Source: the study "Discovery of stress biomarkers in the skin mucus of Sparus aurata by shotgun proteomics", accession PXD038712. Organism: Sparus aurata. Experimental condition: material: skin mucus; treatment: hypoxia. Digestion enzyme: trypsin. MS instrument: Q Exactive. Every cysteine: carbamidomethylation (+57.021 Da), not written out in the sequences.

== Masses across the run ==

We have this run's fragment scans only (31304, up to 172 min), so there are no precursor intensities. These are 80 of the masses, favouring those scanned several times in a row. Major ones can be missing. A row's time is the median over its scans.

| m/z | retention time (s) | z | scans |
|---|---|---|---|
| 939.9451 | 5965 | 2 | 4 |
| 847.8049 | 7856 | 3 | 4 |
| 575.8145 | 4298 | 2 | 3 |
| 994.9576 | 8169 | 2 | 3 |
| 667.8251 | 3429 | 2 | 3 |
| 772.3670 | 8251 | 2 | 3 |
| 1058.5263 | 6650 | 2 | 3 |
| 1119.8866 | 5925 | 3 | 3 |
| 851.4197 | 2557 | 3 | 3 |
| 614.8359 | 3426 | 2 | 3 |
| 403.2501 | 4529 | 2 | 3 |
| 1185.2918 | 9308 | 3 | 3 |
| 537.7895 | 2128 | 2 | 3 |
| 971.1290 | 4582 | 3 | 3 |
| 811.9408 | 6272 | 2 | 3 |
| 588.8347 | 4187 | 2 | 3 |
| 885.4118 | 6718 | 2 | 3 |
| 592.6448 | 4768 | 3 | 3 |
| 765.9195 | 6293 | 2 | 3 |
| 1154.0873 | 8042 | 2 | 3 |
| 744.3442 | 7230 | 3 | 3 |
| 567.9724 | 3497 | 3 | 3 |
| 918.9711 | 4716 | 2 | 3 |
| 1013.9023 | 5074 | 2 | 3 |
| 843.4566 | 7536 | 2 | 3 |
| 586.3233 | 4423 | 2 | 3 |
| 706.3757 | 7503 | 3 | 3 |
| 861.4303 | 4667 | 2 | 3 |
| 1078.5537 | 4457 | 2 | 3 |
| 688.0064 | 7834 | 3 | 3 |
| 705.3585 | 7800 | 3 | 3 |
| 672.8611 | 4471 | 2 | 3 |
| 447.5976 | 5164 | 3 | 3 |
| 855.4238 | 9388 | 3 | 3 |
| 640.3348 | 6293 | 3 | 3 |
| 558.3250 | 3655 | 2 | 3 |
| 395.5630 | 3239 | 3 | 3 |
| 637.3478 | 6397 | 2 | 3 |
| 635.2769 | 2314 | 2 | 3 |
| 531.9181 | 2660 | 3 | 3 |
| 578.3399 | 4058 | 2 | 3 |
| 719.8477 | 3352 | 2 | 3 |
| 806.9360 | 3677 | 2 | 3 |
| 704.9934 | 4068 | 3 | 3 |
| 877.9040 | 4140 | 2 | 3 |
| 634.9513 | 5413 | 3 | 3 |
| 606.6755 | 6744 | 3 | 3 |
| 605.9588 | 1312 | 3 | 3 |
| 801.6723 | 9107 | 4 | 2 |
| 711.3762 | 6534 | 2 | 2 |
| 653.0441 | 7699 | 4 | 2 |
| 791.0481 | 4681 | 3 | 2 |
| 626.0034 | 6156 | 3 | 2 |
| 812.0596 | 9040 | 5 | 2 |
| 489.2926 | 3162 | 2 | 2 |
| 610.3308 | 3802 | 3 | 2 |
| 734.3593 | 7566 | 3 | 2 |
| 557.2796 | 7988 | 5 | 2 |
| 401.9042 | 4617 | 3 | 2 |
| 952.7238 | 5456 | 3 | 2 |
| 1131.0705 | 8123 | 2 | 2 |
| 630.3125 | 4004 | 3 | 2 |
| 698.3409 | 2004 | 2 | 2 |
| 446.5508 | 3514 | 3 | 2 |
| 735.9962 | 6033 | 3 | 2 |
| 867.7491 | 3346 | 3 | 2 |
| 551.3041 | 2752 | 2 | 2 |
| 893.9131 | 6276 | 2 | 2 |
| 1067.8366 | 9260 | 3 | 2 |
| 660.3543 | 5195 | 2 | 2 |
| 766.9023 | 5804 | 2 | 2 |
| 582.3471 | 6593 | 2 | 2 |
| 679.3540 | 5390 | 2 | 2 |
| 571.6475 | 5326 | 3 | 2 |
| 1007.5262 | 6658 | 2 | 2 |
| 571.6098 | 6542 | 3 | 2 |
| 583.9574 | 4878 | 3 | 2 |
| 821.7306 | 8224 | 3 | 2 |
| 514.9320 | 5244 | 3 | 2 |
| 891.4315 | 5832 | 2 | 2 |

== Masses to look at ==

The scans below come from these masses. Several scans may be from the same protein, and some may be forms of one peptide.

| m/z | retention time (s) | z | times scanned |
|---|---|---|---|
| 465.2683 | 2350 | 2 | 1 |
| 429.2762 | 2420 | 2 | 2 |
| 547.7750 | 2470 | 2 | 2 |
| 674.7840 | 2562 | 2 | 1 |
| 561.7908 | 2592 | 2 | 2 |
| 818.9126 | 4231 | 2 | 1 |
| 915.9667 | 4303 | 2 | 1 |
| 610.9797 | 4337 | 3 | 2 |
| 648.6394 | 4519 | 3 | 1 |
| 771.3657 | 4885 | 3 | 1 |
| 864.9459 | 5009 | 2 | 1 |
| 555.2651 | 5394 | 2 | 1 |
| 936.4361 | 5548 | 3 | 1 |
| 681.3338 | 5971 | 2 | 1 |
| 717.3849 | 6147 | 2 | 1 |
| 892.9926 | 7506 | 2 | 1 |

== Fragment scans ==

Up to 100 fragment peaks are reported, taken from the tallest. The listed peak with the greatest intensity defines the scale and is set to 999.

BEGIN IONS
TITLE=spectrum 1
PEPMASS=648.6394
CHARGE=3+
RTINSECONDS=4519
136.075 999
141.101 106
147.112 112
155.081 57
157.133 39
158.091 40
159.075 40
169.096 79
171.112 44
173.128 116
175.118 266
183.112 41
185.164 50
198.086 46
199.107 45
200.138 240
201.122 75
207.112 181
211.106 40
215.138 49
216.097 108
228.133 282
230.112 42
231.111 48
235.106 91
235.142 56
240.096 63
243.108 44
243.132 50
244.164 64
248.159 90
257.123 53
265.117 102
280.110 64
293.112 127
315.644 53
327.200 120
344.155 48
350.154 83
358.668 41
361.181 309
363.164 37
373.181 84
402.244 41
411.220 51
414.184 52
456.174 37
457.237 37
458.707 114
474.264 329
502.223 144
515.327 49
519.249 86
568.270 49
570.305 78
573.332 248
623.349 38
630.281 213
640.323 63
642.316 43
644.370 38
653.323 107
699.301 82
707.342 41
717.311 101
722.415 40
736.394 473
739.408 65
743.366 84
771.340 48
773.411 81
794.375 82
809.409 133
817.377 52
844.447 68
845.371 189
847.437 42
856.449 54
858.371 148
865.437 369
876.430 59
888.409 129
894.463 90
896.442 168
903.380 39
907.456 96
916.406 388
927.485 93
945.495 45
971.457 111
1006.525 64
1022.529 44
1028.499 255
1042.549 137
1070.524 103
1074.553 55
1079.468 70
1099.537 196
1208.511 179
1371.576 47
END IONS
Assignments:
175.118  y1+ +R
361.181  y3+ +GE
474.264  y4+ +L
573.332  y5+ +V
736.394  y6+ +Y
865.437  y7+ +E
1028.499  y8+ +Y
1099.537  y9+ +A
373.181  b3+ +RTD
502.223  b4+ +E
630.281  b5+ +Q
315.644  b5++
717.311  b6+ +S
845.371  b7+ +Q
916.406  b8+ +A
458.707  b8++
1079.468  b9+ +Y
1208.511  b10+ +E
1371.576  b11+ +Y
158.091  y1-NH3+
344.155  y3-NH3+
457.237  y4-NH3+
699.301  b6-H2O+
350.154  b6-H2O++
414.184  b7-H2O++
817.377  a7+
888.409  a8+
171.112  int LG
198.086  int QS-H2O
207.112  int AY-CO
216.097  int QS
235.106  int AY
265.117  int YE-CO
293.112  int YE
363.164  int QAY
456.174  int YEY
136.075  Y immonium
Candidate: RTDEQSQAYEYVLGER 99%
Apparently also in the isolation window: VQASLSANTFAITGHAETK (3+), giving y1+ 147.112, b2+ 228.133, y2+ 248.159, y6+ 642.316, y7+ 743.366, y8+ 856.449, y9+ 927.485, y10+ 1074.553

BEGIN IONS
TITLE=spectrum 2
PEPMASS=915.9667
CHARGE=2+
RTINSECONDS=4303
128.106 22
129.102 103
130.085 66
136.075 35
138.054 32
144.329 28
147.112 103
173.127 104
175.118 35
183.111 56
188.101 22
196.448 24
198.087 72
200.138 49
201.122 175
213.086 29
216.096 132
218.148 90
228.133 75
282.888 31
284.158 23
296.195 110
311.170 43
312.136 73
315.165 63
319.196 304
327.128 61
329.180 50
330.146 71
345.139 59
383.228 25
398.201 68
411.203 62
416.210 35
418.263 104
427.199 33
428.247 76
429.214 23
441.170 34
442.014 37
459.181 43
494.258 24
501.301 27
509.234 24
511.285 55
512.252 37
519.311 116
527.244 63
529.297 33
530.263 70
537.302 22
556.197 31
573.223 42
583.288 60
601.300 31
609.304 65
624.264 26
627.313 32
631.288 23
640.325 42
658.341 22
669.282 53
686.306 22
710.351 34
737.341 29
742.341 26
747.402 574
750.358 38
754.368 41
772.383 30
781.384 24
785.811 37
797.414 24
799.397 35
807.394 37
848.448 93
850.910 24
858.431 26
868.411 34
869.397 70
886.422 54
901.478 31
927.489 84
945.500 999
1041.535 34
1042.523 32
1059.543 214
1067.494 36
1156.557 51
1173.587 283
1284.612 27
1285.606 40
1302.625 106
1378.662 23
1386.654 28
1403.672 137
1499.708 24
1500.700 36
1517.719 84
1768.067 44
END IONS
Assignments:
147.112  y1+ +K
218.148  y2+ +A
319.196  y3+ +T
418.263  y4+ +V
519.311  y5+ +T
747.402  y7+ +PM
848.448  y8+ +T
945.500  y9+ +P
1059.543  y10+ +N
1173.587  y11+ +N
1302.625  y12+ +E
1403.672  y13+ +T
1517.719  y14+ +N
201.122  b2+ +LS
428.247  b4+ +IN
529.297  b5+ +T
658.341  b6+ +E
772.383  b7+ +N
886.422  b8+ +N
129.102  y1-H2O+
130.085  y1-NH3+
200.138  y2-H2O+
501.301  y5-H2O+
927.489  y9-H2O+
1041.535  y10-H2O+
1042.523  y10-NH3+
1156.557  y11-NH3+
1284.612  y12-H2O+
1285.606  y12-NH3+
1386.654  y13-NH3+
1499.708  y14-H2O+
1500.700  y14-NH3+
750.358  y14-H2O++
807.394  y15-NH3++
850.910  y16-NH3++
183.111  b2-H2O+
296.195  b3-H2O+
511.285  b5-H2O+
640.325  b6-H2O+
754.368  b7-H2O+
868.411  b8-H2O+
869.397  b8-NH3+
1067.494  b10-NH3+
173.127  a2+
858.431  a8+
188.101  int NT-CO
198.087  int NT-H2O
216.096  int NT
228.133  int IN
311.170  int INT-H2O
312.136  int TPM-H2O
315.165  int SIN
327.128  int NTE-H2O
329.180  int INT
330.146  int TPM
345.139  int NTE
416.210  int SINT
427.199  int PTPM
429.214  int PMTV
459.181  int NTEN
530.263  int PMTVT
601.300  int PMTVTA
627.313  int PTPMTV
Candidate: LSINTENNPTPMTVTAK 99%

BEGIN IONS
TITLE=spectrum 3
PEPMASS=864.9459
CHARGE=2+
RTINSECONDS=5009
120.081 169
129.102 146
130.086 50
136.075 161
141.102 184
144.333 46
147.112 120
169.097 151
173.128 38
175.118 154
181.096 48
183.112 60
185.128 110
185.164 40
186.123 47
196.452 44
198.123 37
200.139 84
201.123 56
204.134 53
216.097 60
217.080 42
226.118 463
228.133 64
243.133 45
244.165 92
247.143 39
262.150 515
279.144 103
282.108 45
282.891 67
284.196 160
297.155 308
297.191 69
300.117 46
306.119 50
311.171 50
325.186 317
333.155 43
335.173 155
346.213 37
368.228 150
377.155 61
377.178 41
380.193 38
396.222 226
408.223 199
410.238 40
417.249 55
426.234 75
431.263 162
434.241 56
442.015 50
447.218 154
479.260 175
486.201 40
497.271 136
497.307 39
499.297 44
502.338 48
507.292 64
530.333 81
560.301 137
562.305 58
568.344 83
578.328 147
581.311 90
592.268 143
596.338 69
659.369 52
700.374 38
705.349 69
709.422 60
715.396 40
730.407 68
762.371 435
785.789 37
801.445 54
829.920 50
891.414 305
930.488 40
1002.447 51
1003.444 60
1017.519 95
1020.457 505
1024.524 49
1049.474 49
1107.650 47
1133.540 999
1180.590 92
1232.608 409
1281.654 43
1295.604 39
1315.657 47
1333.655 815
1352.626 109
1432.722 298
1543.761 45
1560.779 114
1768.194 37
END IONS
Assignments:
175.118  y1+ +R
262.150  y2+ +S
377.178  y3+ +D
592.268  y5+ +NT
705.349  y6+ +I
762.371  y7+ +G
891.414  y8+ +E
1020.457  y9+ +E
1133.540  y10+ +L
1232.608  y11+ +V
1333.655  y12+ +T
1432.722  y13+ +V
1560.779  y14+ +Q
169.097  b2+ +AP
297.155  b3+ +Q
396.222  b4+ +V
497.271  b5+ +T
596.338  b6+ +V
709.422  b7+ +L
1024.524  b10+ +EEG
1002.447  y9-H2O+
1543.761  y14-NH3+
279.144  b3-H2O+
479.260  b5-H2O+
578.328  b6-H2O+
141.102  a2+
368.228  a4+
568.344  a6+
173.128  int VT-CO
183.112  int VT-H2O
198.123  int PQ-CO
200.139  int QV-CO
201.123  int VT
216.097  int NT
217.080  int TD
226.118  int PQ
228.133  int QV
243.133  int LE
325.186  int PQV
426.234  int PQVT
1003.444  y9-H2O+ iso1
Candidate: APQVTVLEEGINTDSR 99%

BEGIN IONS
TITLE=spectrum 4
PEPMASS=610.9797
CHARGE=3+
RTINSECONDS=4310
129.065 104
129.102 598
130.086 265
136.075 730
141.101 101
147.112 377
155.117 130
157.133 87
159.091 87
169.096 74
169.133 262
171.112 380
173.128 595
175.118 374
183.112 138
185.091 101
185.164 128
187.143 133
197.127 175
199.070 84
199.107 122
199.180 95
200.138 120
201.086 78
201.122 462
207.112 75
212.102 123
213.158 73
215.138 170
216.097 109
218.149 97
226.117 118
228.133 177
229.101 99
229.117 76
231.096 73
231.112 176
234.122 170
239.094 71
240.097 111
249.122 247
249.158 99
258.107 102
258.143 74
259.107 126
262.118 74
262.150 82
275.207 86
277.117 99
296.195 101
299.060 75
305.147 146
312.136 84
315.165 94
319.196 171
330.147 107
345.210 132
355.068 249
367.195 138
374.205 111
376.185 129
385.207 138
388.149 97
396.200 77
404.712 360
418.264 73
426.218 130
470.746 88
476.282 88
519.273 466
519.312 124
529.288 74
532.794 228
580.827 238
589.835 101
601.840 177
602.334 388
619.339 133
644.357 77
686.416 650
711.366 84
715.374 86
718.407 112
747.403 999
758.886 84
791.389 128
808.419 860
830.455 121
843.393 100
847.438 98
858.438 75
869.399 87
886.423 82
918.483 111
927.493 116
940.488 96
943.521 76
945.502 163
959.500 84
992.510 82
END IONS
The same neutral mass as scan 2, at another charge and at about the same time. Recurring here: scan 2's b8+, y1+, y2+, y3+, y4+, y5+, y7+ and y9+.
Assignments:
147.112  y1+ +K
218.149  y2+ +A
319.196  y3+ +T
418.264  y4+ +V
519.312  y5+ +T
747.403  y7+ +PM
374.205  y7++
945.502  y9+ +PT
201.122  b2+ +LS
886.423  b8+
129.102  y1-H2O+
130.086  y1-NH3+
200.138  y2-H2O+
927.493  y9-H2O+
183.112  b2-H2O+
296.195  b3-H2O+
869.399  b8-NH3+
173.128  a2+
312.136  int TPM-H2O
315.165  int SIN
330.147  int TPM
Candidate: LSINTENNPTPMTVTAK 99%

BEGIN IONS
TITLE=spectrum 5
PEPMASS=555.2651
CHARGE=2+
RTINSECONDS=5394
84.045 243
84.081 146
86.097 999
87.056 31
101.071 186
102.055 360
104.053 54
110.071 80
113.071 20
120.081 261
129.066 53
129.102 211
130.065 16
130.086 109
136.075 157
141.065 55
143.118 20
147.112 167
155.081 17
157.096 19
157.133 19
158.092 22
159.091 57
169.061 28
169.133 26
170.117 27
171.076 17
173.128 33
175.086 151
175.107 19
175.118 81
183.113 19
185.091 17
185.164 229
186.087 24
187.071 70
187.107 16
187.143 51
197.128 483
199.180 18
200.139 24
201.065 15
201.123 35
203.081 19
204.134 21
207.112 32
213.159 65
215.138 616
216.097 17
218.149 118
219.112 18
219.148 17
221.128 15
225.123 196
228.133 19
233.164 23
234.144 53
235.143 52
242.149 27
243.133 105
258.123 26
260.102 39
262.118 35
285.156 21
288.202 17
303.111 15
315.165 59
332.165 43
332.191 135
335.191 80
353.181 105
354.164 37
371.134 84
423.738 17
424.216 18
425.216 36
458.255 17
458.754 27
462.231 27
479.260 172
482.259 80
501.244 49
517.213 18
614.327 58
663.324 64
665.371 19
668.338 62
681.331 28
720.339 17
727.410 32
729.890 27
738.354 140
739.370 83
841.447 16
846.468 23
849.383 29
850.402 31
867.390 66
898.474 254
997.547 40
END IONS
Assignments: no assignments
Candidate: not identified
Several fragments fit a peptide of similar m/z: IVGNLLYYR (2+), giving y1+ 175.118, b2+ 213.159, y3+ 501.244, y4+ 614.327, y5+ 727.410, y7+ 898.474, y8+ 997.547

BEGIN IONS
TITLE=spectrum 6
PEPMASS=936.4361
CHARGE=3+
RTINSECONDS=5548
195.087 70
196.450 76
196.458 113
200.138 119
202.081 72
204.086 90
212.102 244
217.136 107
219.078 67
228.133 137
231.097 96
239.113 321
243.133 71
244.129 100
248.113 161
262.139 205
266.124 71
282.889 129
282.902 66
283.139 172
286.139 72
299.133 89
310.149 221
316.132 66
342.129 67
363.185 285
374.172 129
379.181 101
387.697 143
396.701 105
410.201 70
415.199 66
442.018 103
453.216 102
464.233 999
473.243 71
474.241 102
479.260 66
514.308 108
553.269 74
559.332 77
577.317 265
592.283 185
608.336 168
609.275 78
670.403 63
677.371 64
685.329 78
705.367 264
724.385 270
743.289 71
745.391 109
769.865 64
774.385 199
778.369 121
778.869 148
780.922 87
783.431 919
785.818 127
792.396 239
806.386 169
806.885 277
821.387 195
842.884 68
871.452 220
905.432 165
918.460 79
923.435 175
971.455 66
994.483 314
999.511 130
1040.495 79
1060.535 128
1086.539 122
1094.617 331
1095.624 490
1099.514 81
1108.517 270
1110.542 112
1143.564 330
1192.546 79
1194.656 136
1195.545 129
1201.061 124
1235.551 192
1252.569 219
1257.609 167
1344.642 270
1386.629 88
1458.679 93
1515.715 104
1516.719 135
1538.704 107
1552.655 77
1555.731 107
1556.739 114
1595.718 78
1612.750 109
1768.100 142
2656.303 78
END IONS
Assignments:
262.139  y2+ +DK
363.185  y3+ +T
577.317  y5+ +IT
724.385  y6+ +F
871.452  y7+ +F
999.511  y8+ +Q
1086.539  y9+ +S
1143.564  y10+ +G
1257.609  y11+ +N
1344.642  y12+ +S
1458.679  y13+ +N
1555.731  y14+ +P
778.369  y14++
1612.750  y15+ +G
806.885  y15++
1201.061  y23++
239.113  b2+ +HT
310.149  b3+ +A
592.283  b6+ +PGQ
705.367  b7+ +L
792.396  b8+ +S
396.701  b8++
923.435  b9+ +M
994.483  b10+ +A
1108.517  b11+ +N
1195.545  b12+ +S
1252.569  b13+ +G
244.129  y2-H2O+
1538.704  y14-NH3+
769.865  y14-NH3++
1595.718  y15-NH3+
1099.514  y21-H2O++
1192.546  y23-NH3++
774.385  b8-H2O+
387.697  b8-H2O++
905.432  b9-H2O+
453.216  b9-H2O++
1235.551  b13-NH3+
677.371  a7+
202.081  int NS
212.102  int PN
219.078  int SM
283.139  int PGQ
299.133  int PNS
778.869  y14++ iso1
1556.739  y14+ iso1
Candidate: HTAPGQLSMANSGPNSNGSQFFITTDK 99%

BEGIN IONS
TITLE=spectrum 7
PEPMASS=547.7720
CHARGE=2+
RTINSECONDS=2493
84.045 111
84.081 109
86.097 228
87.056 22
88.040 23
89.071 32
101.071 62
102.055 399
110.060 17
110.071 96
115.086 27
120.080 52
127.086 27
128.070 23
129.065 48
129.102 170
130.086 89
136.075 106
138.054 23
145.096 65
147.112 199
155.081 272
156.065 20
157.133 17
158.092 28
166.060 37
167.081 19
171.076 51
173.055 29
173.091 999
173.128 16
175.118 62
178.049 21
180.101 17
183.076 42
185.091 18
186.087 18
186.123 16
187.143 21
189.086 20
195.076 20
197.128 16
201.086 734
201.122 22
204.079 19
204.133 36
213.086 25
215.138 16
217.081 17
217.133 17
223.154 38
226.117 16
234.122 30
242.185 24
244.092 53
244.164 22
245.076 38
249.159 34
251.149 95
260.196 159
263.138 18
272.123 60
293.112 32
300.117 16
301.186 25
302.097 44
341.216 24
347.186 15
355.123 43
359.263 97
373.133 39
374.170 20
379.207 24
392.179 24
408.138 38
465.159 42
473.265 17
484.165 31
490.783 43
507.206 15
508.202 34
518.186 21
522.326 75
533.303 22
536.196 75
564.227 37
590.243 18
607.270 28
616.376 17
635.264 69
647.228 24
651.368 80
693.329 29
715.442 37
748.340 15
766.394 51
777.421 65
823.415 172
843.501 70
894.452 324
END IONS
Assignments:
147.112  y1+ +K
260.196  y2+ +L
359.263  y3+ +V
522.326  y4+ +Y
651.368  y5+ +E
766.394  y6+ +D
823.415  y7+ +G
894.452  y8+ +A
201.086  b2+ +AE
272.123  b3+ +A
129.102  y1-H2O+
130.086  y1-NH3+
242.185  y2-H2O+
183.076  b2-H2O+
173.091  a2+
101.071  int AG-CO
129.065  int AG
173.055  int GD
217.081  int DE-CO
244.092  int AGD
245.076  int DE
263.138  int YV
293.112  int EY
302.097  int GDE
373.133  int EAGD
374.170  int EYV-H2O
392.179  int EYV
408.138  int DEY
465.159  int GDEY
507.206  int DEYV
84.045  E-H2O immonium
84.081  K-NH3 immonium
86.097  L/I immonium
88.040  D immonium
102.055  E immonium
136.075  Y immonium
Candidate: AEAGDEYVLK 99%

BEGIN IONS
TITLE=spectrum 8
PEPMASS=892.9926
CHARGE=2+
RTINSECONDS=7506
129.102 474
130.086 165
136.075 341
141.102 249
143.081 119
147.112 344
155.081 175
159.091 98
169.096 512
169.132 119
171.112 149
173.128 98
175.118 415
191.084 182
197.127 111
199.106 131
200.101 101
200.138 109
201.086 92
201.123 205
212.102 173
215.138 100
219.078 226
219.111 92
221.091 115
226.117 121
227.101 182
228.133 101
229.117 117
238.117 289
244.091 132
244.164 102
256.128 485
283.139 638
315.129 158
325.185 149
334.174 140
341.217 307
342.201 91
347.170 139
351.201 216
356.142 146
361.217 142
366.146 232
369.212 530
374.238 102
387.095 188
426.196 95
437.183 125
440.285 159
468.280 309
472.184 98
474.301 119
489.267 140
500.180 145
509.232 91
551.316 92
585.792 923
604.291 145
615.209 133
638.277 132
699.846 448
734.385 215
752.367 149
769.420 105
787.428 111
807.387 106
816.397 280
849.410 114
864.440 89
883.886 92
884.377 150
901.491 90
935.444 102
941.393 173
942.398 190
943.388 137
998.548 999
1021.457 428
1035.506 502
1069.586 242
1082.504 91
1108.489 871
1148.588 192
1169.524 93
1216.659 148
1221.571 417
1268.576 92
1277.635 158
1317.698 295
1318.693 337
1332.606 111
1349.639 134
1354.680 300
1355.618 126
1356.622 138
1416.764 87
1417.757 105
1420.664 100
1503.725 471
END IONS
Assignments: no assignments
Candidate: unassigned

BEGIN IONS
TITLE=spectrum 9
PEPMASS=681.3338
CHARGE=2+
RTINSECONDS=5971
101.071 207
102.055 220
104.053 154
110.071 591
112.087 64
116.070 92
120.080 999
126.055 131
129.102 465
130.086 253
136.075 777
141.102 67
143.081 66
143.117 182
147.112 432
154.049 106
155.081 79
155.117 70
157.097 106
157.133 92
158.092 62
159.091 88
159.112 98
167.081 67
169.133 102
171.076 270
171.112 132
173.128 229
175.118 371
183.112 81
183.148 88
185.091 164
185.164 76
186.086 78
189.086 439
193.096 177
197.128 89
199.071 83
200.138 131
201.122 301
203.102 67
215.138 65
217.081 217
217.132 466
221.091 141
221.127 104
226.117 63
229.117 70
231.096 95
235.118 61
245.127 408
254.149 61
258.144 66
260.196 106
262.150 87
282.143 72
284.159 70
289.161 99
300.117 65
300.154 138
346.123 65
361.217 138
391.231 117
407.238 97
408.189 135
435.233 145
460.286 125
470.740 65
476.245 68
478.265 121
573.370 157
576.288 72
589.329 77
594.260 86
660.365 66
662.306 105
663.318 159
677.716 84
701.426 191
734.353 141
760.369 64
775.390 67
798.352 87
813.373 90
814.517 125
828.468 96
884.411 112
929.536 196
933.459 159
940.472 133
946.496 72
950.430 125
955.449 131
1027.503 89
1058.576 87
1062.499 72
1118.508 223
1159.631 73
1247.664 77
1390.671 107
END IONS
Assignments: no assignments
Candidate: unassigned
Several fragments fit a peptide of similar m/z: LSTEDLQLVVSR (2+), giving y1+ 175.118, b2+ 201.122, y2+ 262.150, y3+ 361.217, y4+ 460.286, y5+ 573.370, y6+ 701.426, y7+ 814.517, y8+ 929.536, y10+ 1159.631

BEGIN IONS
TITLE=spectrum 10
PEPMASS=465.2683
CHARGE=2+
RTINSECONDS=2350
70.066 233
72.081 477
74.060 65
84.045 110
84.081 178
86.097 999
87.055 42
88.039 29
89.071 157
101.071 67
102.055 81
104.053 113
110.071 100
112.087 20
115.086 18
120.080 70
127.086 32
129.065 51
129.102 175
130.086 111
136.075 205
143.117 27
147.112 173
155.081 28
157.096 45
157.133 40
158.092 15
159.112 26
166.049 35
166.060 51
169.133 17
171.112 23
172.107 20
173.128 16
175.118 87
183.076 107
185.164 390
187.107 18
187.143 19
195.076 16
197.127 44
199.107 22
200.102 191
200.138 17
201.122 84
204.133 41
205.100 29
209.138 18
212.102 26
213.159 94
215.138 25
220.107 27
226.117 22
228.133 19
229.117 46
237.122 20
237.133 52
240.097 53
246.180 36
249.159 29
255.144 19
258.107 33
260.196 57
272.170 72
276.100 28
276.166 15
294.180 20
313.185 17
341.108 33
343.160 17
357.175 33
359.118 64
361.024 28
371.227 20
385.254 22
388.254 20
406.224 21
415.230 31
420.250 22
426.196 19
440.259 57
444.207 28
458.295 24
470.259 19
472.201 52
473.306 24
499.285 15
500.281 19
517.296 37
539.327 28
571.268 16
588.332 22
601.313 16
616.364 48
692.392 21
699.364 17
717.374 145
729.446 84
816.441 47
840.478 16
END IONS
Assignments:
147.112  y1+ +K
246.180  y2+ +V
473.306  y4+ +NL
588.332  y5+ +D
717.374  y6+ +E
816.441  y7+ +V
213.159  b2+ +LV
571.268  b5+ +EDN
129.102  y1-H2O+
130.086  y1-NH3+
699.364  y6-H2O+
185.164  a2+
341.108  int EDN-H2O
343.160  int DNL
359.118  int EDN
472.201  int EDNL
72.081  V immonium
84.045  E-H2O immonium
84.081  K-NH3 immonium
86.097  L/I immonium
87.055  N immonium
88.039  D immonium
102.055  E immonium
Candidate: LVEDNLVK 99%

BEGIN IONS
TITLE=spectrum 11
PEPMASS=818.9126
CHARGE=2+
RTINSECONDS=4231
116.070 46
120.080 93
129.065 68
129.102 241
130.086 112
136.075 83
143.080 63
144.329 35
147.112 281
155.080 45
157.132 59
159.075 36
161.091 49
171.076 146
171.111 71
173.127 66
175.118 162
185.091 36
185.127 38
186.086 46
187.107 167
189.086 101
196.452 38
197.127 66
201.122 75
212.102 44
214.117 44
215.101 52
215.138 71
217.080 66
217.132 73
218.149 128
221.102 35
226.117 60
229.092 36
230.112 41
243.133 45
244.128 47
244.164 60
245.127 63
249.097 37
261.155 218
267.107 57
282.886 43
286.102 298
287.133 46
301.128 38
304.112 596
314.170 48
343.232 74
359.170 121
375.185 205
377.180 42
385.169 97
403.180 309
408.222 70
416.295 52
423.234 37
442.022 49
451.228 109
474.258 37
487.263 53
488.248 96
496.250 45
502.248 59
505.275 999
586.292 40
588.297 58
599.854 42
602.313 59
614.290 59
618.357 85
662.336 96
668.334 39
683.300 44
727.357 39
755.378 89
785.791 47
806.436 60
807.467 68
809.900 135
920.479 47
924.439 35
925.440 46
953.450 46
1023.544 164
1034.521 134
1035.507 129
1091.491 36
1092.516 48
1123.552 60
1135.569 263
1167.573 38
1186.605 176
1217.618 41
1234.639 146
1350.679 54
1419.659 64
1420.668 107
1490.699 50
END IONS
Assignments:
147.112  y1+ +K
261.155  y2+ +N
408.222  y3+ +F
505.275  y4+ +P
618.357  y5+ +L
806.436  y7+ +ST
920.479  y8+ +N
1034.521  y9+ +N
1135.569  y10+ +T
1234.639  y11+ +V
189.086  b2+ +ST
304.112  b3+ +D
403.180  b4+ +V
502.248  b5+ +V
1490.699  b14+
129.102  y1-H2O+
130.086  y1-NH3+
244.128  y2-NH3+
487.263  y4-H2O+
488.248  y4-NH3+
1217.618  y11-NH3+
171.076  b2-H2O+
286.102  b3-H2O+
385.169  b4-H2O+
161.091  a2+
375.185  a4+
809.900  prec-H2O++
173.127  int VT-CO
187.107  int DV-CO
197.127  int TL-H2O
201.122  int VT
215.101  int DV
215.138  int TL
217.080  int TD
217.132  int PF-CO
229.092  int NN
245.127  int PF
314.170  int DVV
359.170  int PFN
120.080  F immonium
Candidate: STDVVTNNSTLPFNK 99%

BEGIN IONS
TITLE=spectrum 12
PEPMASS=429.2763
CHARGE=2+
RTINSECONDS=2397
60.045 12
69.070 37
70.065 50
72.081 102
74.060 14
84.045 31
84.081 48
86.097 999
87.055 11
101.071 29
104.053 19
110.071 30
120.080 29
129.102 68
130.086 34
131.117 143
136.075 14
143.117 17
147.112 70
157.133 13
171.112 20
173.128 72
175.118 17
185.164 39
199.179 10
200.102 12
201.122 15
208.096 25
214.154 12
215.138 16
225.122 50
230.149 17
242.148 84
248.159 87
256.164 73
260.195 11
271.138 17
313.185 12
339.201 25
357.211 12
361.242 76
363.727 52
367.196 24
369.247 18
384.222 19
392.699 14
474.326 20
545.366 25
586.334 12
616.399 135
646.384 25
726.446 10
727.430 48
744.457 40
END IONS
Assignments:
147.112  y1+ +K
248.159  y2+ +T
361.242  y3+ +L
474.326  y4+ +I
545.366  y5+ +A
616.399  y6+ +A
744.457  y7+ +Q
242.148  b2+ +IQ
313.185  b3+ +A
384.222  b4+ +A
129.102  y1-H2O+
130.086  y1-NH3+
230.149  y2-H2O+
726.446  y7-H2O+
727.430  y7-NH3+
363.727  y7-H2O++
225.122  b2-NH3+
367.196  b4-NH3+
214.154  a2+
200.102  int QA
215.138  int LT
256.164  int AAI
271.138  int QAA
369.247  int AAIL
74.060  T immonium
84.045  Q-NH3 immonium
84.081  K-NH3 immonium
86.097  L/I immonium
101.071  Q immonium
Candidate: IQAAILTK 99%

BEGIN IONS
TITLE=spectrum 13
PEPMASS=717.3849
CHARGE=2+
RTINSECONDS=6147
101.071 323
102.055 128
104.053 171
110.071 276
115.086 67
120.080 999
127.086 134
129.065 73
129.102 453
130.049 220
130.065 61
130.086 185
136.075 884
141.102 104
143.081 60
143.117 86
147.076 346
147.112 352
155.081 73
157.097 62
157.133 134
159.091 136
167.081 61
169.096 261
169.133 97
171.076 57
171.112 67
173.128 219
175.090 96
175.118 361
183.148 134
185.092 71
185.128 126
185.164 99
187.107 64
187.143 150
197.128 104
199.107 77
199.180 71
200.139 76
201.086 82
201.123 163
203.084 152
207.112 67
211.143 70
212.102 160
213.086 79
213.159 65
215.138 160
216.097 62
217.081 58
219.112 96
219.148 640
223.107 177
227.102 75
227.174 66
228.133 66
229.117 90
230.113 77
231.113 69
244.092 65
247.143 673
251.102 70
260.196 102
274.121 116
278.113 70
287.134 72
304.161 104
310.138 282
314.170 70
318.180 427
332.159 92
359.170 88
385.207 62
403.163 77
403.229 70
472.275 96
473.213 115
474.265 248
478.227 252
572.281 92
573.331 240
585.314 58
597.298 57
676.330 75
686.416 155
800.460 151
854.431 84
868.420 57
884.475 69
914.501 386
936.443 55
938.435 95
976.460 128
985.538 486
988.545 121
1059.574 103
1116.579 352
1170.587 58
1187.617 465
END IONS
Assignments:
175.118  y1+ +R
304.161  y2+ +E
403.229  y3+ +V
474.265  y4+ +A
573.331  y5+ +V
686.416  y6+ +L
800.460  y7+ +N
914.501  y8+ +N
985.538  y9+ +A
1116.579  y10+ +M
1187.617  y11+ +A
247.143  b2+ +VF
318.180  b3+ +A
287.134  y2-NH3+
1170.587  y11-NH3+
219.148  a2+
274.121  int AMA
102.055  E immonium
104.053  M immonium
120.080  F immonium
Candidate: VFAMANNLVAVER 99%

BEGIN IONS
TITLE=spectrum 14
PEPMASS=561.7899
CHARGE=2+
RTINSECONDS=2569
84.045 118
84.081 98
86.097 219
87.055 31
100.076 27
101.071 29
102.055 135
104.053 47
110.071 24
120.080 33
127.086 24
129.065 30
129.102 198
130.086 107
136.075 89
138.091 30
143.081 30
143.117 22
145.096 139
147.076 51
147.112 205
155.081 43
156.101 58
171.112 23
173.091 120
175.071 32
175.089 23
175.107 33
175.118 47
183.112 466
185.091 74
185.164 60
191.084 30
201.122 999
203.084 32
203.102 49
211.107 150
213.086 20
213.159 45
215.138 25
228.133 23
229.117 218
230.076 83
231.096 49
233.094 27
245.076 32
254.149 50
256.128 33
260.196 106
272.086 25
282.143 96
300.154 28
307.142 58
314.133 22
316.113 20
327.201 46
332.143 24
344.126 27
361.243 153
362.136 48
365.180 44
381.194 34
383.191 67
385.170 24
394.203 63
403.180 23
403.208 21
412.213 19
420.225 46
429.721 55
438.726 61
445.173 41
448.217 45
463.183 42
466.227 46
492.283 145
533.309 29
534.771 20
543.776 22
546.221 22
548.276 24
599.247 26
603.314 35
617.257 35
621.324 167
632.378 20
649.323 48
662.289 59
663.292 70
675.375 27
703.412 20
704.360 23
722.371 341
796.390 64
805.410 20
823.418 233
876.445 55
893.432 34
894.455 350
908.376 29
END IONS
Assignments:
147.112  y1+ +K
260.196  y2+ +L
361.243  y3+ +T
492.283  y4+ +M
621.324  y5+ +E
722.371  y6+ +T
823.418  y7+ +T
412.213  y7++
894.455  y8+ +A
229.117  b2+ +EV
300.154  b3+ +A
129.102  y1-H2O+
130.086  y1-NH3+
603.314  y5-H2O+
704.360  y6-H2O+
805.410  y7-H2O+
403.208  y7-H2O++
876.445  y8-H2O+
438.726  y8-H2O++
211.107  b2-H2O+
282.143  b3-H2O+
383.191  b4-H2O+
102.055  a1+
201.122  a2+
143.117  int VA-CO
145.096  int AT-CO
155.081  int AT-H2O
171.112  int VA
173.091  int AT
175.107  int TT-CO
185.091  int TT-H2O
203.102  int TT
213.086  int TE-H2O
215.138  int TL
231.096  int TE
233.094  int MT
314.133  int TTE-H2O
332.143  int TTE
344.126  int TEM-H2O
362.136  int TEM
403.180  int ATTE
463.183  int TTEM
84.045  E-H2O immonium
84.081  K-NH3 immonium
86.097  L/I immonium
104.053  M immonium
Candidate: EVATTEMTLK 99%

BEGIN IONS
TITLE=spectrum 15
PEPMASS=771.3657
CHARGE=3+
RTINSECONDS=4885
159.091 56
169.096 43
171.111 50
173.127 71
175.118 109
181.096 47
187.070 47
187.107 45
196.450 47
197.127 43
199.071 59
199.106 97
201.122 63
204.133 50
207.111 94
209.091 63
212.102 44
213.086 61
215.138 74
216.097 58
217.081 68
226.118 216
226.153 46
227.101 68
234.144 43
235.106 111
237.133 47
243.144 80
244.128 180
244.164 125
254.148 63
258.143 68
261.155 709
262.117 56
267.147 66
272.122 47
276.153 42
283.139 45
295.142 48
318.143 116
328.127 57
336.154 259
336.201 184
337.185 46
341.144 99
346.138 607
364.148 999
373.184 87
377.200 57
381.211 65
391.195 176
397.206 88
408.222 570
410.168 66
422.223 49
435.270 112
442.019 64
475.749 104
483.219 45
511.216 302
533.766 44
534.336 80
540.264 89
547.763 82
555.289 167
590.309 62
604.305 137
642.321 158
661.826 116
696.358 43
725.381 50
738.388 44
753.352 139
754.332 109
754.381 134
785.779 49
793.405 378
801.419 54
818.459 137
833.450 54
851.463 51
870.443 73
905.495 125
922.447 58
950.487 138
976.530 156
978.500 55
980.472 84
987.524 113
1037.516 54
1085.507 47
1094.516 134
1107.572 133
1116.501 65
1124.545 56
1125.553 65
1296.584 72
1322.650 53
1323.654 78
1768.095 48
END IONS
Assignments:
276.153  y2+ +EK
377.200  y3+ +T
540.264  y4+ +Y
696.358  y6+ +GV
793.405  y7+ +P
397.206  y7++
922.447  y8+ +E
1085.507  y9+ +Y
336.201  b3+ +VVH
435.270  b4+ +V
534.336  b5+ +V
851.463  b8+ +TSE
258.143  y2-H2O+
833.450  b8-H2O+
980.472  b9-H2O+
Candidate: VVHVVTSEM[Oxidation]DNYEPGVYTEK 90%

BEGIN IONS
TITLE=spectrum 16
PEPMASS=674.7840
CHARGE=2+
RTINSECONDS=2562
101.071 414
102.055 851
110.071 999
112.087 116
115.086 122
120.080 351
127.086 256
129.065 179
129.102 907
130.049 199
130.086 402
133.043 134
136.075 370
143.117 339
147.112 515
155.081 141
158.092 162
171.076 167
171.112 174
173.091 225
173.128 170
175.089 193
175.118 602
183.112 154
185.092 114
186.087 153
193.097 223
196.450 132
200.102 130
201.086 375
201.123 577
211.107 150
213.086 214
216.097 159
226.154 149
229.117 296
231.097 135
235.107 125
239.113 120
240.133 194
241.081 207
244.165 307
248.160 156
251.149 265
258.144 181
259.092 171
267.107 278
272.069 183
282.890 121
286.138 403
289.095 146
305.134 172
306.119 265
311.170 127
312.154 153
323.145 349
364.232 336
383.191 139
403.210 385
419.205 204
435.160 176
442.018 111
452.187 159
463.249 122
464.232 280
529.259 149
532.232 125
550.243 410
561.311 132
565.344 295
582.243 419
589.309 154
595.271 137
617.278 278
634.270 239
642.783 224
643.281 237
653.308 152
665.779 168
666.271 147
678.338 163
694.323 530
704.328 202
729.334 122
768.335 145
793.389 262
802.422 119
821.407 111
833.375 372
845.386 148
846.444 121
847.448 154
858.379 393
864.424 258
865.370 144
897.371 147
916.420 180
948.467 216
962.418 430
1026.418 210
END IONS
Assignments:
175.118  y1+ +R
653.308  y5+
768.335  y6+ +D
897.371  y7+ +E
1026.418  y8+ +E
582.243  y9++ +H
186.087  b2+ +AN
323.145  b3+ +H
452.187  b4+ +E
589.309  y5-CH4SO+
833.375  y7-CH4SO+
962.418  y8-CH4SO+
550.243  y9-CH4SO++
305.134  b3-H2O+
306.119  b3-NH3+
435.160  b4-NH3+
158.092  a2+
642.783  prec-CH4SO++
665.779  prec-H2O++
666.271  prec-NH3++
102.055  E immonium
110.071  H immonium
112.087  R-NH3 immonium
643.281  prec-CH4SO++ iso1
Candidate: ANHEEDLM[Oxidation]SMR 65% / ANHEEDLMSM[Oxidation]R 30%
Too few site-determining ions to place the modification firmly.

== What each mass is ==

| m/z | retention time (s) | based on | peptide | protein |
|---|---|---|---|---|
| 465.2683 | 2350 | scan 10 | LVEDNLVK | ctnna1 |
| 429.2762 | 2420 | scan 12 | IQAAILTK | Keratin, type I cytoskeletal 13-like (A0A671WE89) (or a close relative) |
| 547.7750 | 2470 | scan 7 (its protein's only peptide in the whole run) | AEAGDEYVLK | TBCA (rests on one peptide) |
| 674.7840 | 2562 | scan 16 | ANHEEDLM[Oxidation]SMR (site uncertain) | Keratin, type I cytoskeletal 13-like (A0A671WE89) (or a close relative) |
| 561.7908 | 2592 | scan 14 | EVATTEMTLK | Keratin, type I cytoskeletal 13-like (A0A671WE89) (or a close relative) |
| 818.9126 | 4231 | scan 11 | STDVVTNNSTLPFNK | svild |
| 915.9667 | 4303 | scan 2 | LSINTENNPTPMTVTAK | Complement C3-like (A0A671XQY0) |
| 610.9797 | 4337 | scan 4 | LSINTENNPTPMTVTAK | Complement C3-like (A0A671XQY0) |
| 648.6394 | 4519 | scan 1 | RTDEQSQAYEYVLGER | Complement C3-like (A0A671XQY0) |
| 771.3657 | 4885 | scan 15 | VVHVVTSEM[Oxidation]DNYEPGVYTEK | ctnna1 |
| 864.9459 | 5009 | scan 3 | APQVTVLEEGINTDSR | svild |
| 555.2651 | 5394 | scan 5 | unknown | - |
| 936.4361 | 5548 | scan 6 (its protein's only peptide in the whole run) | HTAPGQLSMANSGPNSNGSQFFITTDK | PPIE (rests on one peptide) |
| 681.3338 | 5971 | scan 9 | unknown | - |
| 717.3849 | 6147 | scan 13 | VFAMANNLVAVER | Complement C3-like (A0A671XQY0) |
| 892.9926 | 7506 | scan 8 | unknown | - |

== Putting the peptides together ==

- Scans 1, 2, 4 and 13: 3 peptides of Complement C3-like (LOC115582832, A0A671XQY0). These scans cover residues 407-423, 1076-1088 and 1598-1613 of its 1651 residues.
- Scans 3 and 11: 2 peptides of Supervillin d (svild, A0A671UP99). These scans cover residues 703-717 and 788-803 of its 1491 residues.
- Scans 10 and 15: 2 peptides of Catenin alpha-1 (ctnna1, A0A671TZE5). These scans cover residues 224-231 and 620-639 of its 975 residues.
- Scans 12, 14 and 16: 3 peptides of Keratin, type I cytoskeletal 13-like (LOC115576003, A0A671WE89). These scans cover residues 162-169, 237-247 and 302-311 of its 409 residues.